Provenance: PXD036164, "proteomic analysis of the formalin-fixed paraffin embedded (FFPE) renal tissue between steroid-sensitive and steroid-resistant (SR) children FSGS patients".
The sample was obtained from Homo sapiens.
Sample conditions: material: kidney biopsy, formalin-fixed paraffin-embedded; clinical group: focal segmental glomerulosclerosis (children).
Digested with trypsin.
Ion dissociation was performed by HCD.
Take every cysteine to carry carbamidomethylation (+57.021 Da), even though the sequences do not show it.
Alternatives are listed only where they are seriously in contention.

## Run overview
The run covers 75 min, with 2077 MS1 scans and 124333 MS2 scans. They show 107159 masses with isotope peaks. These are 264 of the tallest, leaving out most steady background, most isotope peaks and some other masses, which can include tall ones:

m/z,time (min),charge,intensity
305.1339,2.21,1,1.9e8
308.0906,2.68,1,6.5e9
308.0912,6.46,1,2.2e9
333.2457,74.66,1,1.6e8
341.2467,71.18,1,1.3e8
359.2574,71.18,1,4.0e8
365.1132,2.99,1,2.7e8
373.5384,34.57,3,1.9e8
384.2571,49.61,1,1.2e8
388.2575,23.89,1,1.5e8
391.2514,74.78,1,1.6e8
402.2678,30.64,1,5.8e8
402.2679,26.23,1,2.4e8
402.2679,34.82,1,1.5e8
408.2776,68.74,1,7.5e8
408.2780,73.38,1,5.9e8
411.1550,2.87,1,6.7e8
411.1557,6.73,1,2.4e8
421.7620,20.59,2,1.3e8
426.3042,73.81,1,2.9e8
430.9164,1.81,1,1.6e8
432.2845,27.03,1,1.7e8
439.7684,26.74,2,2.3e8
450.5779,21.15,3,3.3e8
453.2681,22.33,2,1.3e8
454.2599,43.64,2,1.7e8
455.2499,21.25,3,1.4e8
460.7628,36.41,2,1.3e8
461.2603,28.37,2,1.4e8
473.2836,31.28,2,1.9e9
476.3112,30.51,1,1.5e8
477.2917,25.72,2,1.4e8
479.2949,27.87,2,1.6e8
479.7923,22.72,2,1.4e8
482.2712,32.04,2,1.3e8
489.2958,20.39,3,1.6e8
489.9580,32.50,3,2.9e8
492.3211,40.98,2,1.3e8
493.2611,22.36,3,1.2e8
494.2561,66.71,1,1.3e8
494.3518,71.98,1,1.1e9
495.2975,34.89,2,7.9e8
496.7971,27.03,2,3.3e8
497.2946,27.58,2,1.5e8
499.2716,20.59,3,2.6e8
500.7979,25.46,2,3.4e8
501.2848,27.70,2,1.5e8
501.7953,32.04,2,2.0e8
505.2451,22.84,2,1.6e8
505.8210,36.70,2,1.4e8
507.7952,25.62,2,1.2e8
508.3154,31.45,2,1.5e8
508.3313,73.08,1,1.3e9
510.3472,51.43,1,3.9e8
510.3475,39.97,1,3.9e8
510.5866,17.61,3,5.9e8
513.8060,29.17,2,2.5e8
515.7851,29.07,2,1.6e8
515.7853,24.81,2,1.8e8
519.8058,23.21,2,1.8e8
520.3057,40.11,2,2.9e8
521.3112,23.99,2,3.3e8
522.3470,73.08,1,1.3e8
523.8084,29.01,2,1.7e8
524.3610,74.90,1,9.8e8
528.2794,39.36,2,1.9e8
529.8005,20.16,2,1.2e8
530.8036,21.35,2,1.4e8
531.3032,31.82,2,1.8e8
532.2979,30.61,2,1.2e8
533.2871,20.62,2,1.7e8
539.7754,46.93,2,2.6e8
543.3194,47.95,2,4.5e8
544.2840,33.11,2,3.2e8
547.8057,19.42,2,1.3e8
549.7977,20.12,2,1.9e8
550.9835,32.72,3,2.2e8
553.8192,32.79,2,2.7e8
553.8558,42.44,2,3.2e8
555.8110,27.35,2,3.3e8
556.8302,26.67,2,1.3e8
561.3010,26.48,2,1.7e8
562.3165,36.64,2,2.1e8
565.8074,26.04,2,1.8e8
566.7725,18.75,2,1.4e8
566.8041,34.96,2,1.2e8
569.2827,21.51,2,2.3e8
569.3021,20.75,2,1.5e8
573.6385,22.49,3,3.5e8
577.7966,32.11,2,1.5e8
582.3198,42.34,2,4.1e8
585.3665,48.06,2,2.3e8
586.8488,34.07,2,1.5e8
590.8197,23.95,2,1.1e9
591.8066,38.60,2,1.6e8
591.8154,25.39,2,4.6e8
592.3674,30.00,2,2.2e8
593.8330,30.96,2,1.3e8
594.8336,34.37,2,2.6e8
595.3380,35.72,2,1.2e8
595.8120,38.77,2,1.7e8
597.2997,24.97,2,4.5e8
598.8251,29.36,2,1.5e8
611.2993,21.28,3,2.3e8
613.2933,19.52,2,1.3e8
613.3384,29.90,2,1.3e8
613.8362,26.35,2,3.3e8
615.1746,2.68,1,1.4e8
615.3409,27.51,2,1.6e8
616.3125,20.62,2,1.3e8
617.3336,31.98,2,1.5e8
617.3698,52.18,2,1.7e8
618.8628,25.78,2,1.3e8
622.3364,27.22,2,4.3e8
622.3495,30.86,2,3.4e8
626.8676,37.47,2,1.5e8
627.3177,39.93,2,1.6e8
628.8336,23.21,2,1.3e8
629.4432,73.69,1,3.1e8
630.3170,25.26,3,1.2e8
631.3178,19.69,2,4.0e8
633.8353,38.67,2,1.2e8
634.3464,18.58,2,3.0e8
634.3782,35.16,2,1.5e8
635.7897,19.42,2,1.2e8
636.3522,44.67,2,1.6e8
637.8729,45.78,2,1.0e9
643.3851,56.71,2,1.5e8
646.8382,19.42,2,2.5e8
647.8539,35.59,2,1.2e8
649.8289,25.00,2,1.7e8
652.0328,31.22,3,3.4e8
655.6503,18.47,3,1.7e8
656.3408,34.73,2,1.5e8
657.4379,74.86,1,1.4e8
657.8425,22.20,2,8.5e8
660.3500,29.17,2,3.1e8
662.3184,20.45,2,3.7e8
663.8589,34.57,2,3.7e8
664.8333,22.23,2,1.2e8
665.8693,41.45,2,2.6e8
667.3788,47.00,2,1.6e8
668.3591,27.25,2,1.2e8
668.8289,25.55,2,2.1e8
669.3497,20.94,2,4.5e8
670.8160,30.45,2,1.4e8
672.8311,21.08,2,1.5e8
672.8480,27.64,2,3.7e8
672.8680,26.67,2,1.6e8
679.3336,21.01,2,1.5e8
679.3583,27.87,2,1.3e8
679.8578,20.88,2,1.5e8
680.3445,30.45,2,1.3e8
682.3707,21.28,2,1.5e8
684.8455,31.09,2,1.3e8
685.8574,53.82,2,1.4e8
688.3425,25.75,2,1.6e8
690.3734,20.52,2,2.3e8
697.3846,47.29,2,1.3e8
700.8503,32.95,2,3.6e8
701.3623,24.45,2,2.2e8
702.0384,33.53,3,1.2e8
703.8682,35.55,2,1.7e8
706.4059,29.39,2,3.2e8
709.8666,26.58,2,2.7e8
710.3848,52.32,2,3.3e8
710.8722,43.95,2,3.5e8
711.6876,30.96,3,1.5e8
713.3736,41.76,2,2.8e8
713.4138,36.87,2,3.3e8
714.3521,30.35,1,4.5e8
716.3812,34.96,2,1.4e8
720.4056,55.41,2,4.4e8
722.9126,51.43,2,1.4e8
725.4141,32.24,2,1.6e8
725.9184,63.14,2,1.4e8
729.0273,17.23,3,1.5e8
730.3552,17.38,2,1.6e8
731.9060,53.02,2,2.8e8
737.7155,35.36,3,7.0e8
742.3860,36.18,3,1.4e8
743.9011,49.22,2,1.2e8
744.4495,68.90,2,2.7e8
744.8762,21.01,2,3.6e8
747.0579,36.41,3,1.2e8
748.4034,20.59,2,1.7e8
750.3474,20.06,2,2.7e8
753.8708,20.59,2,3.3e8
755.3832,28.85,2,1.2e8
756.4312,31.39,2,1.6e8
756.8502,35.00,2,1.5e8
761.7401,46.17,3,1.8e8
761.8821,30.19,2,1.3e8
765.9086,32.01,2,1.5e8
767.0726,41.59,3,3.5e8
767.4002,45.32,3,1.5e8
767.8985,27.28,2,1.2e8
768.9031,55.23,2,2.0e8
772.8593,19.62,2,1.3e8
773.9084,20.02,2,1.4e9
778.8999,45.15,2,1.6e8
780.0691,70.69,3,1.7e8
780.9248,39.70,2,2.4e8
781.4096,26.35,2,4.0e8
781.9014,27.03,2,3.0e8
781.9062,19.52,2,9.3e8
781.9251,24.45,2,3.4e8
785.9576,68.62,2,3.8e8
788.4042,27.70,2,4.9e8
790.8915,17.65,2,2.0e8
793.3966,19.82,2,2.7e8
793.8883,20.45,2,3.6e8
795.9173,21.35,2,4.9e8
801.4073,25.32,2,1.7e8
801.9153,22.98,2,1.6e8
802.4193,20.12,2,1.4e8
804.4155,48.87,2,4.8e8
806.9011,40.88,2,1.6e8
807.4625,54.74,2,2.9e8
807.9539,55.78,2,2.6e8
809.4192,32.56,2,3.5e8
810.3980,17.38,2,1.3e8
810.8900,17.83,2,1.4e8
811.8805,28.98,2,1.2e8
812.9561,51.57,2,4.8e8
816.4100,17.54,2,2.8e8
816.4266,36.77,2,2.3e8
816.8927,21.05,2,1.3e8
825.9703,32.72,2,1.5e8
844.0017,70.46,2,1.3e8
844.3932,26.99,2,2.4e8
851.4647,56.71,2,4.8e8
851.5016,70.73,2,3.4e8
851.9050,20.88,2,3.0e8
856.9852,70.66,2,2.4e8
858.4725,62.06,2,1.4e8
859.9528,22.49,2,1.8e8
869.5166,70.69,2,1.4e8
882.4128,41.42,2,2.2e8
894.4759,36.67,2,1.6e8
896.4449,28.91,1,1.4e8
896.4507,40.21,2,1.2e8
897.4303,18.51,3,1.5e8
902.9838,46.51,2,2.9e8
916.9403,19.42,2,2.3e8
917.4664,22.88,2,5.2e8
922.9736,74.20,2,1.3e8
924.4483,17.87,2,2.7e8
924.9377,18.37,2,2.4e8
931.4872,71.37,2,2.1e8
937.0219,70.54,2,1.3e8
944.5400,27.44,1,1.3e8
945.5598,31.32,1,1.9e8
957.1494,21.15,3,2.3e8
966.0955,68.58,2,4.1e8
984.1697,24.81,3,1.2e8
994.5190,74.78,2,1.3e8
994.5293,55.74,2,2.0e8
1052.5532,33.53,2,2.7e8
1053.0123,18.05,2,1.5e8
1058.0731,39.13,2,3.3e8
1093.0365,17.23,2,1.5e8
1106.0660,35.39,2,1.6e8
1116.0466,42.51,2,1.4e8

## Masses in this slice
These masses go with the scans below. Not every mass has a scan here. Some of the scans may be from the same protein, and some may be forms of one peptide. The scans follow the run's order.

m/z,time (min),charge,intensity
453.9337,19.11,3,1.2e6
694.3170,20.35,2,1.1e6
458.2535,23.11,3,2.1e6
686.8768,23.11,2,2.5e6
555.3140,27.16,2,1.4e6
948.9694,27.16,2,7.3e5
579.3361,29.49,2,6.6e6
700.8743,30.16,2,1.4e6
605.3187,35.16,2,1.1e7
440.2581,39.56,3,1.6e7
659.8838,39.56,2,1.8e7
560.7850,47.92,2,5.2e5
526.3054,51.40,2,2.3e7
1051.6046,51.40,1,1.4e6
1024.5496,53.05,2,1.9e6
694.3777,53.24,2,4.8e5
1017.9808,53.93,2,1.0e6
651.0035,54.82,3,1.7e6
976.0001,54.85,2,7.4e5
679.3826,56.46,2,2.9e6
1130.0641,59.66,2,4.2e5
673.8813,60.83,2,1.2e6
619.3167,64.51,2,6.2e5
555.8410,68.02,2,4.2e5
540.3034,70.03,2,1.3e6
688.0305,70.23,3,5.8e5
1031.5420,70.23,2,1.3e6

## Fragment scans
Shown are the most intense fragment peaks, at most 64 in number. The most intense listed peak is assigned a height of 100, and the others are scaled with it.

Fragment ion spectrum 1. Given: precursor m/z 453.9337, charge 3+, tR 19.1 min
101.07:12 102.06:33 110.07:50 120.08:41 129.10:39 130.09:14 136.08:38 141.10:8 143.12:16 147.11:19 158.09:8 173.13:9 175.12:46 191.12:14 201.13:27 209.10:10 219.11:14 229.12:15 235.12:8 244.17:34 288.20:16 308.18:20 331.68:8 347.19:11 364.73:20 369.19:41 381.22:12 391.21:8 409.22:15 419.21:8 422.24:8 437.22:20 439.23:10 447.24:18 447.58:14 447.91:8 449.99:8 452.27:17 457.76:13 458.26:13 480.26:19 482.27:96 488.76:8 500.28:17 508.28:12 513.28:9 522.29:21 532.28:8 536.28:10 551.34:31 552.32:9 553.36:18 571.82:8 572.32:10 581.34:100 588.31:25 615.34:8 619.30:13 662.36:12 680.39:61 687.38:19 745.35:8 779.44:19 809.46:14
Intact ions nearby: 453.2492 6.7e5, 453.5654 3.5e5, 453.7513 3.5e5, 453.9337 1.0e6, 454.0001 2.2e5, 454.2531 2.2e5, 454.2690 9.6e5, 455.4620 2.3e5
Peptide: RPDLVVEVAHPK (confident)
Ion assignments: 102.06 = imm E | 110.07 = imm H | 129.10 = y1-18 | 130.09 = y1-17 | 147.11 = y1 | 191.12 = y3(2+) | 244.17 = y2 | 308.18 = int VAH | 331.68 = y6-18(2+) | 369.19 = b3 | 437.22 = int EVAH | 452.27 = y4 | 482.27 = b4 | 551.34 = y5 | 581.34 = b5 | 809.46 = b7

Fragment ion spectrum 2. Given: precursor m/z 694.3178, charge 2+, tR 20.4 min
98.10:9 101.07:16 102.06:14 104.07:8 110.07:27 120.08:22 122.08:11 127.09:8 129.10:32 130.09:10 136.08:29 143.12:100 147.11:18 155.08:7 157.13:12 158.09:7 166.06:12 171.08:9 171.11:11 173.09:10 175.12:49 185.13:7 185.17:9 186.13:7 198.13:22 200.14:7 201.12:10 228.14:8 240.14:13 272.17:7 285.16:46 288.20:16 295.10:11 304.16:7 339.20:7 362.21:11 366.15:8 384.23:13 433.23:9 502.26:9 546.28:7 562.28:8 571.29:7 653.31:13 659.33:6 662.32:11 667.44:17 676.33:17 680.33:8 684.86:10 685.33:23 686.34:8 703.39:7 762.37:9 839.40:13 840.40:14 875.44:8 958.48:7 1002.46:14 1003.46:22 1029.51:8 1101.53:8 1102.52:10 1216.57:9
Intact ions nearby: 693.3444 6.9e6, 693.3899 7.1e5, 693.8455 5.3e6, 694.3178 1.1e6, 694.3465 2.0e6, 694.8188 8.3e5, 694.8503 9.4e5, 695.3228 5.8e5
Peptide: (+27.99)-HEAM(+15.99)ITDLEER (probable)
Ion assignments: 102.06 = imm E | 110.07 = imm H | 158.09 = y1-17 | 166.06 = b1 | 175.12 = y1 | 295.10 = b2 | 304.16 = y2 | 366.15 = b3 | 546.28 = y4 | 762.37 = y6 | 875.44 = y7 | 958.48 = y8-64

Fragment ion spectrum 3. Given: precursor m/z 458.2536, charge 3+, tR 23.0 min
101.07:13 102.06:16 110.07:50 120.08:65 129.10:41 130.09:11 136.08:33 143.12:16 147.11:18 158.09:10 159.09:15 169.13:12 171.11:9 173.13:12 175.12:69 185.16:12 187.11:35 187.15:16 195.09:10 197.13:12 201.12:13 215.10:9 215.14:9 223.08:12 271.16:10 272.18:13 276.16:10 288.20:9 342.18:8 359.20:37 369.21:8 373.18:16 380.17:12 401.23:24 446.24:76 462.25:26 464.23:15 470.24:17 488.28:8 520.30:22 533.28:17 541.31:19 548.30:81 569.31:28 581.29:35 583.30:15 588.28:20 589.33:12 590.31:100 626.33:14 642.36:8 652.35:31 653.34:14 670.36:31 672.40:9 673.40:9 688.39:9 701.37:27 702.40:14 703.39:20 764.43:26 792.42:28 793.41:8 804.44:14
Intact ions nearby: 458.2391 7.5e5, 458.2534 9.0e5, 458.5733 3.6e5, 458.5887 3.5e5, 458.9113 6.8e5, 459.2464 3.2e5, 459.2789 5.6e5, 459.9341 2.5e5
Peptide: SREPVTLGAWTR (confident)
Ion assignments: 102.06 = imm E | 158.09 = y1-17 | 159.09 = imm W | 175.12 = y1 | 276.16 = y2 | 373.18 = b3 | 462.25 = y3 | 470.24 = b4 | 533.28 = y4 | 541.31 = a5 | 569.31 = b5 | 590.31 = y5 | 642.36 = a6 | 652.35 = b6-18 | 653.34 = b6-17 | 670.36 = b6 | 703.39 = y6 | 804.44 = y7
Probable co-eluting peptide: RPFFPFHSPSR, 3+, precursor 458.91. Ions: 359.20 = y3 | 446.24 = y4 | 548.30 = b4 | 583.30 = y5 | 792.42 = b6

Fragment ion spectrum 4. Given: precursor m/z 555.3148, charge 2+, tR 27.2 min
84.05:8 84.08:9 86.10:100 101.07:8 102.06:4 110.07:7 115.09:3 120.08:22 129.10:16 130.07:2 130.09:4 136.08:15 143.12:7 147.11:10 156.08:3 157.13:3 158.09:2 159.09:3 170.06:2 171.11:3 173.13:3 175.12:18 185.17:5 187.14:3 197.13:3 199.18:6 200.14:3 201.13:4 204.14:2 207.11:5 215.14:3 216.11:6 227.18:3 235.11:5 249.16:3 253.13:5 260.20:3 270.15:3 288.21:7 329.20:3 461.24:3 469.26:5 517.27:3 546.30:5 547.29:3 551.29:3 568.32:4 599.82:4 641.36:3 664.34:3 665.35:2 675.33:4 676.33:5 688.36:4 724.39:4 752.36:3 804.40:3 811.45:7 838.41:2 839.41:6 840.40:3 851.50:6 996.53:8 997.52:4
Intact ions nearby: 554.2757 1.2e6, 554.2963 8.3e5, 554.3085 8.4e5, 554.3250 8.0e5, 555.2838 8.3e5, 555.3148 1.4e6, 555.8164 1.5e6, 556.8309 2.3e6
Peptide: IGQSK(+27.99)VFFR (likely); or IGQS(+27.99)KVFFR (unlikely)
The peaks do not settle the modification site.
Ion assignments (top candidate): 84.05 = imm Q-17 | 86.10 = imm L/I | 101.07 = imm Q | 120.08 = imm F | 143.12 = a2 | 158.09 = y1-17 | 171.11 = b2 | 175.12 = y1 | 461.24 = y7-18(2+) | 469.26 = y3 | 546.30 = parent-18(2+) | 551.29 = y4-17 | 568.32 = y4 | 641.36 = b6 | 811.45 = y6 | 996.53 = y8

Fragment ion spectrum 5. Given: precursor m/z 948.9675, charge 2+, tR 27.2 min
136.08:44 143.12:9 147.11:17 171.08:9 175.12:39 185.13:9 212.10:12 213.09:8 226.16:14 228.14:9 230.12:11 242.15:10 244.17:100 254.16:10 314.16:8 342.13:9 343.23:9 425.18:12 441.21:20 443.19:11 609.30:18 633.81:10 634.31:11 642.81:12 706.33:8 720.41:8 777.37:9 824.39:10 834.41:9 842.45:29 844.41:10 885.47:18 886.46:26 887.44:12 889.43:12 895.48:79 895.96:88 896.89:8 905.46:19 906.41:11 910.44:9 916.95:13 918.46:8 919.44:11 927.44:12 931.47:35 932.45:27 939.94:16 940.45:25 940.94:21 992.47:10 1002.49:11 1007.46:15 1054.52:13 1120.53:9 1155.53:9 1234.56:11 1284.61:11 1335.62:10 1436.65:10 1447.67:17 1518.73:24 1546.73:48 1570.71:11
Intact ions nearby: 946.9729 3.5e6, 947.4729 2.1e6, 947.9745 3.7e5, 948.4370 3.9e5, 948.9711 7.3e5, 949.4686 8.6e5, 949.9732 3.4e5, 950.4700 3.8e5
Peptide: IAEFTTNLTEEEEK(+27.99)SK (unlikely)
Ion assignments: 147.11 = y1 | 185.13 = b2 | 314.16 = b3 | 777.37 = b7 | 906.41 = y7 | 939.94 = parent-18(2+) | 940.45 = parent-17(2+) | 1007.46 = y8 | 1120.53 = b10 | 1234.56 = y10 | 1335.62 = y11 | 1436.65 = y12

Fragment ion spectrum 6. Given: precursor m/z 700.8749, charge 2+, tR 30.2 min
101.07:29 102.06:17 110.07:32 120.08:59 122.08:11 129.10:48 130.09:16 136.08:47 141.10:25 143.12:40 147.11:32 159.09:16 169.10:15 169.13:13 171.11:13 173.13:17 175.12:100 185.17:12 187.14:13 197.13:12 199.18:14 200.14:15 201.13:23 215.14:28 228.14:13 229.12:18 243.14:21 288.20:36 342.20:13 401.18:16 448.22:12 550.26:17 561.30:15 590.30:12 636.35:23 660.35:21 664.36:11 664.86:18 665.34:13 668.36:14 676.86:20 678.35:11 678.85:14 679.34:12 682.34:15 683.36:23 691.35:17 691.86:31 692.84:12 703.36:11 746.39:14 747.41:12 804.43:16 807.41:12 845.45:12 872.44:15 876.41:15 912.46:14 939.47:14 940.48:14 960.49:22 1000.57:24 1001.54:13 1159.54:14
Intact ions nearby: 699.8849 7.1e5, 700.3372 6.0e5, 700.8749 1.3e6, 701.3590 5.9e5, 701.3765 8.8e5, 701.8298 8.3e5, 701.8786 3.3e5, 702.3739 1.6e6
Peptide: unassigned

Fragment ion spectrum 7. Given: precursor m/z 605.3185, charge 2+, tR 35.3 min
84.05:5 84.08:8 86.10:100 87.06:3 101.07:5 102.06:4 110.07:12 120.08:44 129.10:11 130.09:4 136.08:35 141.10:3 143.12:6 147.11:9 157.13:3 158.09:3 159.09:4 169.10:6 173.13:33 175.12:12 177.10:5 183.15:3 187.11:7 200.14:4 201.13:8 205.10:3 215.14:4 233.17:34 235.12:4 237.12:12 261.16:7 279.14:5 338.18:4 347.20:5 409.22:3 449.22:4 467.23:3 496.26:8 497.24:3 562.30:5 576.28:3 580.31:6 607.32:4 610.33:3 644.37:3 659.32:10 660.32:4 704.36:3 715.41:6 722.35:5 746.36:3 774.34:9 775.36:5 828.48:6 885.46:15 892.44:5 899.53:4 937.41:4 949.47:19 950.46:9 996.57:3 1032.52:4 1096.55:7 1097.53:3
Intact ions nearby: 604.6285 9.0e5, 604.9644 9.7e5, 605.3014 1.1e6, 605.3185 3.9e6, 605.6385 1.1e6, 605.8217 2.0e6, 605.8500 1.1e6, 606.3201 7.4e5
Peptide: IFGGLDM(+15.99)LAEK (confident)
Ion assignments: 84.05 = imm E-18 | 84.08 = imm K-17 | 86.10 = imm L/I | 102.06 = imm E | 120.08 = imm F | 129.10 = y1-18 | 130.09 = y1-17 | 147.11 = y1 | 177.10 = int FG-28 | 205.10 = int FG | 233.17 = a2 | 261.16 = b2 | 347.20 = y3 | 607.32 = y5 | 722.35 = y6 | 892.44 = y8 | 949.47 = y9 | 1096.55 = y10
Probable co-eluting peptide: ELSHLPSLYDYSAYR, 3+, precursor 605.30. Ions: 175.12 = y1 | 338.18 = y2 | 409.22 = y3 | 467.23 = b4 | 496.26 = y4 | 580.31 = b5 | 659.32 = y5 | 774.34 = y6 | 937.41 = y7

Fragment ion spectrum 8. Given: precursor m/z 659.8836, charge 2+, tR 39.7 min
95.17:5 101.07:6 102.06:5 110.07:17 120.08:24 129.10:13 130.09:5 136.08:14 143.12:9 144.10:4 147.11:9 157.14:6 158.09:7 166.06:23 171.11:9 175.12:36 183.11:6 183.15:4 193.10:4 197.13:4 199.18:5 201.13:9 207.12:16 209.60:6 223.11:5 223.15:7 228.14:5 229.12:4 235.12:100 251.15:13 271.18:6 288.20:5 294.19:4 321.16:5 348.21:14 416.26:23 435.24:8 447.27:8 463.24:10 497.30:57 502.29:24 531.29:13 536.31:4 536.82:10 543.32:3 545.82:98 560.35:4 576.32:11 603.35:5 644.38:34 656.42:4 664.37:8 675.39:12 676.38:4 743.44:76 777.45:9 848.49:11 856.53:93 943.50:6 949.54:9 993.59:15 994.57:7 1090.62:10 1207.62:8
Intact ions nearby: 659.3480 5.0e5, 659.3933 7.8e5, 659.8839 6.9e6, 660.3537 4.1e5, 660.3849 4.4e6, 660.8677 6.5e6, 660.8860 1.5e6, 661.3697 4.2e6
Peptide: LDPHLVLDQLR (confident)
Ion assignments: 101.07 = imm Q | 110.07 = imm H | 158.09 = y1-17 | 175.12 = y1 | 201.13 = a2 | 207.12 = int PH-28 | 223.15 = int HL-28 | 229.12 = b2 | 235.12 = int PH | 251.15 = int HL | 271.18 = y2-17 | 288.20 = y2 | 348.21 = int PHL | 416.26 = y3 | 435.24 = a4 | 447.27 = int PHLV | 463.24 = b4 | 497.30 = y8(2+) | 531.29 = y4 | 536.82 = y9-18(2+) | 545.82 = y9(2+) | 576.32 = b5 | 644.38 = y5 | 675.39 = b6 | 743.44 = y6 | 856.53 = y7 | 993.59 = y8

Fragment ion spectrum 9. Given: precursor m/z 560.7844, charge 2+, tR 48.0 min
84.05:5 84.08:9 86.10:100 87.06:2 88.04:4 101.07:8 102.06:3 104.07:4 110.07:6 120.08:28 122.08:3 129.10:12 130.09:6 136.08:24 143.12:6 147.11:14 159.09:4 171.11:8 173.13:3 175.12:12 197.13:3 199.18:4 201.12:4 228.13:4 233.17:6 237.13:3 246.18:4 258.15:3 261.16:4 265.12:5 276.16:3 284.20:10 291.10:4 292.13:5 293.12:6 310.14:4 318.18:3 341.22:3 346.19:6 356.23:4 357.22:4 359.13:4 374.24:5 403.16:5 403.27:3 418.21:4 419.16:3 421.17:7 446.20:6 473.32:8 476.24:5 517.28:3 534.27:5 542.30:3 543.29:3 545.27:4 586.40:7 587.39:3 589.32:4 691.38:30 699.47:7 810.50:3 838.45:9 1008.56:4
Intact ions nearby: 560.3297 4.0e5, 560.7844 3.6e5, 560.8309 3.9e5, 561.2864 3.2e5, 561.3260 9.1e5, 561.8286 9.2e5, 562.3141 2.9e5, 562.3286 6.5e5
Peptide: (+27.99)-FDQLLAEEK (likely)
Ion assignments: 84.05 = imm E-18 | 84.08 = imm K-17 | 86.10 = imm L/I | 88.04 = imm D | 101.07 = imm Q | 102.06 = imm E | 120.08 = imm F | 129.10 = y1-18 | 130.09 = y1-17 | 147.11 = y1 | 258.15 = y2-18 | 276.16 = y2 | 291.10 = b2 | 419.16 = b3 | 476.24 = y4 | 589.32 = y5

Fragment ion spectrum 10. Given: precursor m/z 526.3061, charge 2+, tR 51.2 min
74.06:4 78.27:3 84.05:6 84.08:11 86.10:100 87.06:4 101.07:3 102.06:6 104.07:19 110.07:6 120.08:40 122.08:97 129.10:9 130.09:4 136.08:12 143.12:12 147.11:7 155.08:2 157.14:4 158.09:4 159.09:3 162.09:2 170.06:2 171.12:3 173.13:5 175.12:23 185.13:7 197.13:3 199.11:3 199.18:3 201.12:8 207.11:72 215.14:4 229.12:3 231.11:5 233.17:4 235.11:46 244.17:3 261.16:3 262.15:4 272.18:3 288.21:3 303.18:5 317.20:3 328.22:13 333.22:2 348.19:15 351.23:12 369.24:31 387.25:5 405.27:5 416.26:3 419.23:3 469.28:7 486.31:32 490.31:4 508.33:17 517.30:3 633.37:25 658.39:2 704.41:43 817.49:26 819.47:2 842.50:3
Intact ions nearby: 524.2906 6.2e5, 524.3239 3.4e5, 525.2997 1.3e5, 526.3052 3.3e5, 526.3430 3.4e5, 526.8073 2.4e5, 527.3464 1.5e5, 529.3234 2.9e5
Peptide: SFLAFPTLR (confident)
Ion assignments: 74.06 = imm T | 86.10 = imm L/I | 120.08 = imm F | 157.14 = int LA-28 | 158.09 = y1-17 | 175.12 = y1 | 185.13 = int LA | 197.13 = int TL-18 | 199.11 = int PT | 207.11 = a2 | 215.14 = int TL | 235.11 = b2 | 288.21 = y2 | 348.19 = b3 | 419.23 = b4 | 469.28 = y4-17 | 486.31 = y4 | 517.30 = parent-18(2+) | 633.37 = y5 | 704.41 = y6 | 817.49 = y7

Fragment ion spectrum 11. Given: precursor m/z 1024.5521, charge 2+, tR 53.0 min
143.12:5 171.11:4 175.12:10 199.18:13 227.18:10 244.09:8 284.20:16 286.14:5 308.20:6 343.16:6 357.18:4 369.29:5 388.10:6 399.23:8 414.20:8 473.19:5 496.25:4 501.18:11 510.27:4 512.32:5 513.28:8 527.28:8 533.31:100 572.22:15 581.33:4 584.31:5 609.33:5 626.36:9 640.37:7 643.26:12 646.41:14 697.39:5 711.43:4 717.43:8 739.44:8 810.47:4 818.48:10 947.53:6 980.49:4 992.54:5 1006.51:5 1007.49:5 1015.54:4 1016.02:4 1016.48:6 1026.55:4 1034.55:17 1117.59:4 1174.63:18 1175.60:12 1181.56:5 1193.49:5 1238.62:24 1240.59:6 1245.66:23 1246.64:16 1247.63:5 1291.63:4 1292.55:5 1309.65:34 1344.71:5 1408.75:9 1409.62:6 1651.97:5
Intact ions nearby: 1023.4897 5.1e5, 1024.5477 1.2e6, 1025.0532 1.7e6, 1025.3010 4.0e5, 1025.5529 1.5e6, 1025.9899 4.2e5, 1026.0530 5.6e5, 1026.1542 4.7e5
Peptide: no reliable match

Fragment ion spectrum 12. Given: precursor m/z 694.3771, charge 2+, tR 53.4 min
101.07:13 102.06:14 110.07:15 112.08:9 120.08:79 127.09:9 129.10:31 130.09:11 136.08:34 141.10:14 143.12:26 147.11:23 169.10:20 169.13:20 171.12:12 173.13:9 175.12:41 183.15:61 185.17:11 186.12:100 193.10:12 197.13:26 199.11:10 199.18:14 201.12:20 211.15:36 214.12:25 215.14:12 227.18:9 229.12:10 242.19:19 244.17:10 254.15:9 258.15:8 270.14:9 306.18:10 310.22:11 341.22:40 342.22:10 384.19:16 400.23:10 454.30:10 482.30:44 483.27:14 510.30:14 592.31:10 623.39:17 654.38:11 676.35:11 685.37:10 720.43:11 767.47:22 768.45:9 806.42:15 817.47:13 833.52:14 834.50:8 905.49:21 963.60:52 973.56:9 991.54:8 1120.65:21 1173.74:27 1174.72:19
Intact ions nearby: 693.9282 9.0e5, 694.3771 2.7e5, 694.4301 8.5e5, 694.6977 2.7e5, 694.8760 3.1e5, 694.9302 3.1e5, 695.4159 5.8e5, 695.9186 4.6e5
Peptide: (+27.99)-IQNVVTSFAPQR (possible)
Ion assignments: 101.07 = imm Q | 120.08 = imm F | 175.12 = y1 | 270.14 = b2 | 384.19 = b3 | 400.23 = y3 | 685.37 = parent-18(2+) | 806.42 = y7 | 905.49 = y8

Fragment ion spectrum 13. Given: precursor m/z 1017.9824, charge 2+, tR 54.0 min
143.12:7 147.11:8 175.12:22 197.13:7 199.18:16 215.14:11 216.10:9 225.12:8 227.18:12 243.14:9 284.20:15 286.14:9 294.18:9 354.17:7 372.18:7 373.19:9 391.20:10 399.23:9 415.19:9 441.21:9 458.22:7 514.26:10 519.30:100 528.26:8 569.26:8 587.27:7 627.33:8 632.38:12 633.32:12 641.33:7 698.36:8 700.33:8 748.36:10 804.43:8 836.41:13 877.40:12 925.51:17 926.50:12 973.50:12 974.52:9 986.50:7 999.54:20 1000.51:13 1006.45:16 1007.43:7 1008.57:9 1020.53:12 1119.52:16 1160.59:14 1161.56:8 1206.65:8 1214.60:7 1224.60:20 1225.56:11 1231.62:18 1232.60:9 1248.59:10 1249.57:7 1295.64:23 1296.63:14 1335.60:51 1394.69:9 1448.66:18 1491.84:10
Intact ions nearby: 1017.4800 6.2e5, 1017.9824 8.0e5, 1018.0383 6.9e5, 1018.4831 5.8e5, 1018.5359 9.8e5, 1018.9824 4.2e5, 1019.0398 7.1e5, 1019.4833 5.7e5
Peptide: ELESQISELQ(+0.98)EDLESER (confident)
Ion assignments: 175.12 = y1 | 215.14 = a2 | 225.12 = b2-18 | 243.14 = b2 | 354.17 = b3-18 | 372.18 = b3 | 373.19 = y3-18 | 391.20 = y3 | 441.21 = b4-18 | 569.26 = b5-18 | 587.27 = b5 | 633.32 = y5 | 748.36 = y6 | 877.40 = y7 | 1006.45 = y8 | 1119.52 = y9 | 1335.60 = y11 | 1448.66 = y12

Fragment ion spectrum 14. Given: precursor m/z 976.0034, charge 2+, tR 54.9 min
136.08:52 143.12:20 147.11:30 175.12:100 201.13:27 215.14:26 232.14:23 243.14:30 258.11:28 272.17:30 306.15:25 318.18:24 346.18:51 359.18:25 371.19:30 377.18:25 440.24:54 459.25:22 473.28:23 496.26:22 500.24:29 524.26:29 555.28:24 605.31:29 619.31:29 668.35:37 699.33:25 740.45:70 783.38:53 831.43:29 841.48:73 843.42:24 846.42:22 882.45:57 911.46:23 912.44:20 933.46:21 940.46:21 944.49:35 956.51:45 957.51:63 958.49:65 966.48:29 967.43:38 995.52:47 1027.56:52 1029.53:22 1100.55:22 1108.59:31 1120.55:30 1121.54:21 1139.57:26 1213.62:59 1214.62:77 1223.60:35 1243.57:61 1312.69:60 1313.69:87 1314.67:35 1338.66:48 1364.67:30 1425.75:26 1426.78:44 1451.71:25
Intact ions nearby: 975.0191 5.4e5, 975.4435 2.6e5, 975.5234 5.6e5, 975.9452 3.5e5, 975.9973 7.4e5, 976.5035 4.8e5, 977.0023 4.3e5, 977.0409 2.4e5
Peptide: LQ(+0.98)QELDDLLVDLDHQR (probable)
Ion assignments: 175.12 = y1 | 215.14 = a2 | 243.14 = b2 | 371.19 = b3 | 440.24 = y3 | 500.24 = b4 | 668.35 = y5 | 783.38 = y6 | 846.42 = y14-17(2+) | 882.45 = y7 | 995.52 = y8 | 1108.59 = y9 | 1338.66 = y11

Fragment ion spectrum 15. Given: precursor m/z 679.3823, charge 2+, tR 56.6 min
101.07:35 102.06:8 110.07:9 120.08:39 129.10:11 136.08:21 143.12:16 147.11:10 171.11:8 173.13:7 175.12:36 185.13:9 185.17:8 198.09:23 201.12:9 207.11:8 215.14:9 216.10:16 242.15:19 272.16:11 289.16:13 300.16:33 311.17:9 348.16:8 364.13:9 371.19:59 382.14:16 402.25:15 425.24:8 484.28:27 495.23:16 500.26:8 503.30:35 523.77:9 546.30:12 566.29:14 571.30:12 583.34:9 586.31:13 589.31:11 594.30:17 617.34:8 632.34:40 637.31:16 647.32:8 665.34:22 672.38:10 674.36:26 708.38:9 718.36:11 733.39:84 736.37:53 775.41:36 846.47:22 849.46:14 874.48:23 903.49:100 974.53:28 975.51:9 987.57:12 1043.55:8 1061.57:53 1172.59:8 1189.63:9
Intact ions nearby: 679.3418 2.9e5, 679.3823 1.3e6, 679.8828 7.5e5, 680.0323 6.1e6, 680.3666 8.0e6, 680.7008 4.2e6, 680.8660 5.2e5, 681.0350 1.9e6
Peptide: unassigned
Several fragments fit a peptide of similar m/z: FSM(+15.99)LVAAIQSAGLTETLNR, 3+, precursor 680.03. Ions: 175.12 = y1 | 289.16 = y2 | 495.23 = b4 | 503.30 = y4 | 594.30 = b5 | 632.34 = y5 | 733.39 = y6 | 736.37 = b7 | 846.47 = y7 | 903.49 = y8 | 974.53 = y9 | 1061.57 = y10

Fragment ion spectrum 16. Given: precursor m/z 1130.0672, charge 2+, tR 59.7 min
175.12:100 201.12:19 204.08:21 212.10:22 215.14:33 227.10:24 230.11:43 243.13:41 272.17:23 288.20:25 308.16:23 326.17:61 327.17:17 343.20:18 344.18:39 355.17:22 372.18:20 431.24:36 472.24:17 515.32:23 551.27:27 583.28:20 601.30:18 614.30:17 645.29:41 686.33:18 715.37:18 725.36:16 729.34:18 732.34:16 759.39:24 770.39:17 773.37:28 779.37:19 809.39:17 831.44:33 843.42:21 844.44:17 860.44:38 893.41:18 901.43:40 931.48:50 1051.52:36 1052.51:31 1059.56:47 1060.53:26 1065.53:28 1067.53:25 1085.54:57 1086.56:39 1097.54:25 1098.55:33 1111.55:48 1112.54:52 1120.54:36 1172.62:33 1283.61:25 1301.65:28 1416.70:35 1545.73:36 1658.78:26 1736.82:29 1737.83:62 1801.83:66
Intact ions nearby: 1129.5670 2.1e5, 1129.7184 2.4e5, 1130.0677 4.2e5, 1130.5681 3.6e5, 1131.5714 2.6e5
Peptide: TQLEELEDELQATEDAK(+27.99)LR (probable)
Ion assignments: 175.12 = y1 | 212.10 = b2-18 | 230.11 = b2 | 288.20 = y2 | 326.17 = b3-17 | 343.20 = b3 | 372.18 = int LEE | 472.24 = b4 | 515.32 = y4 | 583.28 = b5-18 | 759.39 = y6 | 773.37 = y13(2+) | 843.42 = b7 | 860.44 = y7 | 931.48 = y8 | 1059.56 = y9 | 1172.62 = y10 | 1301.65 = y11 | 1416.70 = y12 | 1545.73 = y13

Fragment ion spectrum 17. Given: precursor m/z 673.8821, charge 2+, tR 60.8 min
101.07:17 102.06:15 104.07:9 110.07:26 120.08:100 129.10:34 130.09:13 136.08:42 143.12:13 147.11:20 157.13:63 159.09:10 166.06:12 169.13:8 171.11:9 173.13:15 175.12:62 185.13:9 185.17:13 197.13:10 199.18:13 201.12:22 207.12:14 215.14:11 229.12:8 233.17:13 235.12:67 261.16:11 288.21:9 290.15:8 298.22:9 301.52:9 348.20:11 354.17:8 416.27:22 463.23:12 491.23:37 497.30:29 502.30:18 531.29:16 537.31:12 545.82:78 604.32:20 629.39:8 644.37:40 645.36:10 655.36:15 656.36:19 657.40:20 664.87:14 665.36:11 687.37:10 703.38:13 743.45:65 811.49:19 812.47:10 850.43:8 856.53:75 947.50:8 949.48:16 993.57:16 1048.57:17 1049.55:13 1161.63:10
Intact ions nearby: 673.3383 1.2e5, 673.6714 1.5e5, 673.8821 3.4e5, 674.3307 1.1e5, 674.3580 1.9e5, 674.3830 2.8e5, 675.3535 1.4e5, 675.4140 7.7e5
Against scan 8, the neutral mass is about 28.00 Da heavier. The peaks in common include scan 8's y2, y3, y4, y5, y6, y7, y8(2+) and y9(2+). Moved by the same mass: scan 8's b4 to 491.23, b5 to 604.32, b6 to 703.38.
Peptide: (+27.99)-LDPHLVLDQLR (probable)
Ion assignments: 101.07 = imm Q | 110.07 = imm H | 175.12 = y1 | 229.12 = a2 | 235.12 = int PH | 288.21 = y2 | 348.20 = int PHL | 354.17 = b3 | 416.27 = y3 | 463.23 = a4 | 491.23 = b4 | 497.30 = y8(2+) | 531.29 = y4 | 537.31 = y9-17(2+) | 545.82 = y9(2+) | 604.32 = b5 | 644.37 = y5 | 664.87 = parent-18(2+) | 665.36 = parent-17(2+) | 703.38 = b6 | 743.45 = y6 | 856.53 = y7

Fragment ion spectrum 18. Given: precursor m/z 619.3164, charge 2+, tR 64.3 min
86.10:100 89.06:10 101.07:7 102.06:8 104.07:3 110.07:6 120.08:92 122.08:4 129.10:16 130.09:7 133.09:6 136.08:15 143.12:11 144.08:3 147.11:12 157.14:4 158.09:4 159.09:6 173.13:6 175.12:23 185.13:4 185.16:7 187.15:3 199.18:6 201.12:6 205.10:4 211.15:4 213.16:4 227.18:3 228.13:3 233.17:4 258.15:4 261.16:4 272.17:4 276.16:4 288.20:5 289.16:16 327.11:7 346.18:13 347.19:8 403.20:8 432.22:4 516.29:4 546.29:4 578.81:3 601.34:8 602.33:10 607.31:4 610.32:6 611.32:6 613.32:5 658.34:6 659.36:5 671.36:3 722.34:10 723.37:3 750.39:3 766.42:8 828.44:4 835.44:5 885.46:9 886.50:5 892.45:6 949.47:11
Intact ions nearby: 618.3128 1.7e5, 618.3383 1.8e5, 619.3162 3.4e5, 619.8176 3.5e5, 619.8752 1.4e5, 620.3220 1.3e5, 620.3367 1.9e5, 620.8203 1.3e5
Relative to scan 7, this peptide measures about 28.00 Da heavier. Recurring here: scan 7's y1, y6, y8 and y9. Shifted by that mass: that scan's b2 to 289.16.
Peptide: (+27.99)-IFGGLDM(+15.99)LAEK (probable)
Ion assignments: 86.10 = imm L/I | 102.06 = imm E | 120.08 = imm F | 129.10 = y1-18 | 130.09 = y1-17 | 147.11 = y1 | 157.14 = int LA-28 | 185.13 = int LA | 205.10 = int FG | 228.13 = int GGL | 258.15 = y2-18 | 261.16 = a2 | 276.16 = y2 | 289.16 = b2 | 346.18 = b3 | 403.20 = b4 | 658.34 = y6-64 | 722.34 = y6 | 892.45 = y8 | 949.47 = y9

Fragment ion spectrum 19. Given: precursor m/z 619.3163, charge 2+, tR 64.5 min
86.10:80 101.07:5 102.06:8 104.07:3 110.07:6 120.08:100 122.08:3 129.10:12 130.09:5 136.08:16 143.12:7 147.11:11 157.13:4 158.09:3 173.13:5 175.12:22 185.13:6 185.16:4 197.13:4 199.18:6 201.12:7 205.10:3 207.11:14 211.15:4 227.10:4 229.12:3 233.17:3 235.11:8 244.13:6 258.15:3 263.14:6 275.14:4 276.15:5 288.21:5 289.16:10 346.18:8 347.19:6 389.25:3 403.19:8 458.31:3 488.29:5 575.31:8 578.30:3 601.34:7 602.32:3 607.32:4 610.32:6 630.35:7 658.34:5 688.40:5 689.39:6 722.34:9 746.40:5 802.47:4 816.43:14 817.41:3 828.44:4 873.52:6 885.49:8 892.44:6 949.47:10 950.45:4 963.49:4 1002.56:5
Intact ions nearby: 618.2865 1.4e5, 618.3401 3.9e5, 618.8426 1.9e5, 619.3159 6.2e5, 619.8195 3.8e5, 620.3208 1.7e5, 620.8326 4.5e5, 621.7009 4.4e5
The same precursor as scan 18 and at about the same time. The peaks in common include scan 18's b2, b3, b4, y1, y2, y6, y8 and y9.
Peptide: (+27.99)-IFGGLDM(+15.99)LAEK (probable)
Ion assignments: 86.10 = imm L/I | 102.06 = imm E | 120.08 = imm F | 129.10 = y1-18 | 130.09 = y1-17 | 147.11 = y1 | 157.13 = int LA-28 | 185.13 = int LA | 201.12 = int LD-28 | 205.10 = int FG | 229.12 = int LD | 258.15 = y2-18 | 276.15 = y2 | 289.16 = b2 | 346.18 = b3 | 347.19 = y3 | 403.19 = b4 | 607.32 = y5 | 658.34 = y6-64 | 722.34 = y6 | 817.41 = y7-18 | 828.44 = y8-64 | 892.44 = y8 | 949.47 = y9

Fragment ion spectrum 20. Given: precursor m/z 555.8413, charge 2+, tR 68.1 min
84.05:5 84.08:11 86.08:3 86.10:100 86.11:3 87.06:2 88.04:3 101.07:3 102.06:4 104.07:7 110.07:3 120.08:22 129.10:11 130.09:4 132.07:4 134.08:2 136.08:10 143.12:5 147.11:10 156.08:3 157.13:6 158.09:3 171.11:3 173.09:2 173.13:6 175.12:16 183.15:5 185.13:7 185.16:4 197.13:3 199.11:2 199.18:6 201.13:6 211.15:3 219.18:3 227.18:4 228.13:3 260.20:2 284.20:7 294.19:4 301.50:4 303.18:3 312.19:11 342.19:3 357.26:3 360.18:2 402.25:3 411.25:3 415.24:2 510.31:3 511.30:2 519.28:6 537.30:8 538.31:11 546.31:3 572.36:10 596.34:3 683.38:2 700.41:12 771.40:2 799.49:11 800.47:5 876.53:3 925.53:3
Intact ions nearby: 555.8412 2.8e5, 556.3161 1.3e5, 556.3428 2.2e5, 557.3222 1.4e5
Peptide: (+27.99)-LGIVQGIVGAR (probable)
Ion assignments: 84.05 = imm Q-17 | 86.10 = imm L/I | 101.07 = imm Q | 158.09 = y1-17 | 171.11 = a2 | 175.12 = y1 | 199.11 = b2 | 284.20 = a3 | 294.19 = b3-18 | 303.18 = y3 | 312.19 = b3 | 342.19 = y7-17(2+) | 402.25 = y4 | 572.36 = y6 | 596.34 = b6 | 683.38 = y7-17 | 700.41 = y7 | 799.49 = y8

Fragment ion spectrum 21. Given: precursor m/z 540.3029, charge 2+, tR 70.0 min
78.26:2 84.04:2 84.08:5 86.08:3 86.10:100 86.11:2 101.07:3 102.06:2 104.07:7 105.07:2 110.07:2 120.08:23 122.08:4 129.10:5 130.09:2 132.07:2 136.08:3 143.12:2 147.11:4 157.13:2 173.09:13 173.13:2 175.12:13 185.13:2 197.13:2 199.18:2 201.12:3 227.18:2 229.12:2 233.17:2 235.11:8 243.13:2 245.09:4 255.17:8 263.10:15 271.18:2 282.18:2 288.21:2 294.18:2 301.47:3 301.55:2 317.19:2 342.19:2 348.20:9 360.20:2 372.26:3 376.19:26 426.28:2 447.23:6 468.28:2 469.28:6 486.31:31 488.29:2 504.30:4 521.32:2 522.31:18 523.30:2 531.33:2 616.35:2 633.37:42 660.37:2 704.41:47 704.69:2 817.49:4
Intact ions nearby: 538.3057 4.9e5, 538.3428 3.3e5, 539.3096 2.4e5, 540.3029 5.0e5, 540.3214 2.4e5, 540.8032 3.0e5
Against scan 10, this peptide measures about 27.99 Da heavier. The peaks in common include that scan's y1, y2, y4, y5, y6 and y7. Moved by the same mass: that scan's b2 to 263.10, b3 to 376.19.
Peptide: (+27.99)-SFLAFPTLR (probable)
Ion assignments: 86.10 = imm L/I | 120.08 = imm F | 157.13 = int LA-28 | 175.12 = y1 | 185.13 = int LA | 235.11 = a2 | 245.09 = b2-18 | 263.10 = b2 | 271.18 = y2-17 | 288.21 = y2 | 317.19 = y5(2+) | 348.20 = a3 | 376.19 = b3 | 469.28 = y4-17 | 486.31 = y4 | 616.35 = y5-17 | 633.37 = y5 | 704.41 = y6 | 817.49 = y7

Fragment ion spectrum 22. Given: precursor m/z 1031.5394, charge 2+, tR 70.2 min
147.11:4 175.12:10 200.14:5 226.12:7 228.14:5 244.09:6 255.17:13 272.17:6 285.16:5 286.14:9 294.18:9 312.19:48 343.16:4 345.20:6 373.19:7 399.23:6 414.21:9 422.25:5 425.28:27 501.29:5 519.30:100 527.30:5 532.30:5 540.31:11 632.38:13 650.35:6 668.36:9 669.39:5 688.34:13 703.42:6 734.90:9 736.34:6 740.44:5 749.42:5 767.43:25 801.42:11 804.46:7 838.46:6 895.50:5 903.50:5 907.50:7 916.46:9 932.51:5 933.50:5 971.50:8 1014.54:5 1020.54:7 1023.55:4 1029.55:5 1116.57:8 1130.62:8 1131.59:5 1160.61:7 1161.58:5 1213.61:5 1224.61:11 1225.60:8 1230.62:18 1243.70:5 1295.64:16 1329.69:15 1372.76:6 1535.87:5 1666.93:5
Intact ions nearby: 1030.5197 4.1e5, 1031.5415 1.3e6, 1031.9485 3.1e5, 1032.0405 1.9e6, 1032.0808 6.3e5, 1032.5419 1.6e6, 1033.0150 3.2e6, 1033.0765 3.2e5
Peptide: (+27.99)-IIGLDQVAGM(+15.99)SETALPGAFK (probable)
Ion assignments: 147.11 = y1 | 200.14 = int QV-28 | 226.12 = int PGA | 228.14 = int QV | 255.17 = b2 | 286.14 = int GLD | 294.18 = y2 | 312.19 = b3 | 373.19 = int PGAF | 399.23 = int IGLD | 425.28 = b4 | 519.30 = y5 | 540.31 = b5 | 632.38 = y6 | 650.35 = b6-18 | 668.36 = b6 | 703.42 = y7 | 749.42 = b7-18 | 767.43 = b7 | 804.46 = y8 | 838.46 = b8 | 895.50 = b9 | 933.50 = y9 | 1020.54 = y10 | 1224.61 = y12 | 1295.64 = y13

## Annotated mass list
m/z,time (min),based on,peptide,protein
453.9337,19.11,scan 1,RPDLVVEVAHPK,ASPDH
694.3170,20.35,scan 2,(+27.99)-HEAM(+15.99)ITDLEER,MYH9
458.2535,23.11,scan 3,SREPVTLGAWTR,AGRN
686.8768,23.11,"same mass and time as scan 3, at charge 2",SREPVTLGAWTR,AGRN
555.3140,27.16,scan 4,IGQSK(+27.99)VFFR (site uncertain),MYH9
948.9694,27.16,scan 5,IAEFTTNLTEEEEK(+27.99)SK (only a guess),"MYH9, if the peptide is right"
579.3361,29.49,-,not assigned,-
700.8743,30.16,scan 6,not assigned,-
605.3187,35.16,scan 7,IFGGLDM(+15.99)LAEK,ANP32B
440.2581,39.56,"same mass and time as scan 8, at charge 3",LDPHLVLDQLR,MYH9 (or a close relative)
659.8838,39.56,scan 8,LDPHLVLDQLR,MYH9 (or a close relative)
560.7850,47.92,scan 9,(+27.99)-FDQLLAEEK (uncertain),"MYH9 (or a close relative), if the peptide is right"
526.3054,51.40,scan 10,SFLAFPTLR,AGRN
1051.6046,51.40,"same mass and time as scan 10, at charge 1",SFLAFPTLR,AGRN
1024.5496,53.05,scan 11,not assigned,-
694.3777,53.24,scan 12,(+27.99)-IQNVVTSFAPQR (uncertain),"LAMB2, if the peptide is right"
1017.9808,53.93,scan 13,ELESQISELQ(+0.98)EDLESER,MYH9
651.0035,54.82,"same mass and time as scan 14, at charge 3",LQ(+0.98)QELDDLLVDLDHQR,MYH9
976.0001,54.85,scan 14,LQ(+0.98)QELDDLLVDLDHQR,MYH9
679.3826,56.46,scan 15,not assigned,-
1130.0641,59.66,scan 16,TQLEELEDELQATEDAK(+27.99)LR,MYH9 (or a close relative)
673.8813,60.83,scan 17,(+27.99)-LDPHLVLDQLR,MYH9 (or a close relative)
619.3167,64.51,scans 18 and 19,(+27.99)-IFGGLDM(+15.99)LAEK,ANP32B
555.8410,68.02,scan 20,(+27.99)-LGIVQGIVGAR,LAMB2
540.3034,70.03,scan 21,(+27.99)-SFLAFPTLR,AGRN
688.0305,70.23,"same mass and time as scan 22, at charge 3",(+27.99)-IIGLDQVAGM(+15.99)SETALPGAFK,MYH9
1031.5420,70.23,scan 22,(+27.99)-IIGLDQVAGM(+15.99)SETALPGAFK,MYH9

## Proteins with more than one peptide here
- Scans 2, 4, 8, 13, 14, 16, 17 and 22: 7 peptides of Myosin-9 (MYH9, P35579). These scans cover residues 618-637, 683-693, 756-764, 1025-1035, 1108-1124, 1418-1433 and 1539-1557 of its 1960 residues. 2 of the peptides could also come from a close relative. Scans 5 and 9 may belong here too.
- Scans 3, 10 and 21: 2 peptides of Agrin (AGRN, O00468). These scans cover residues 1381-1389 and 1715-1726 of its 2068 residues.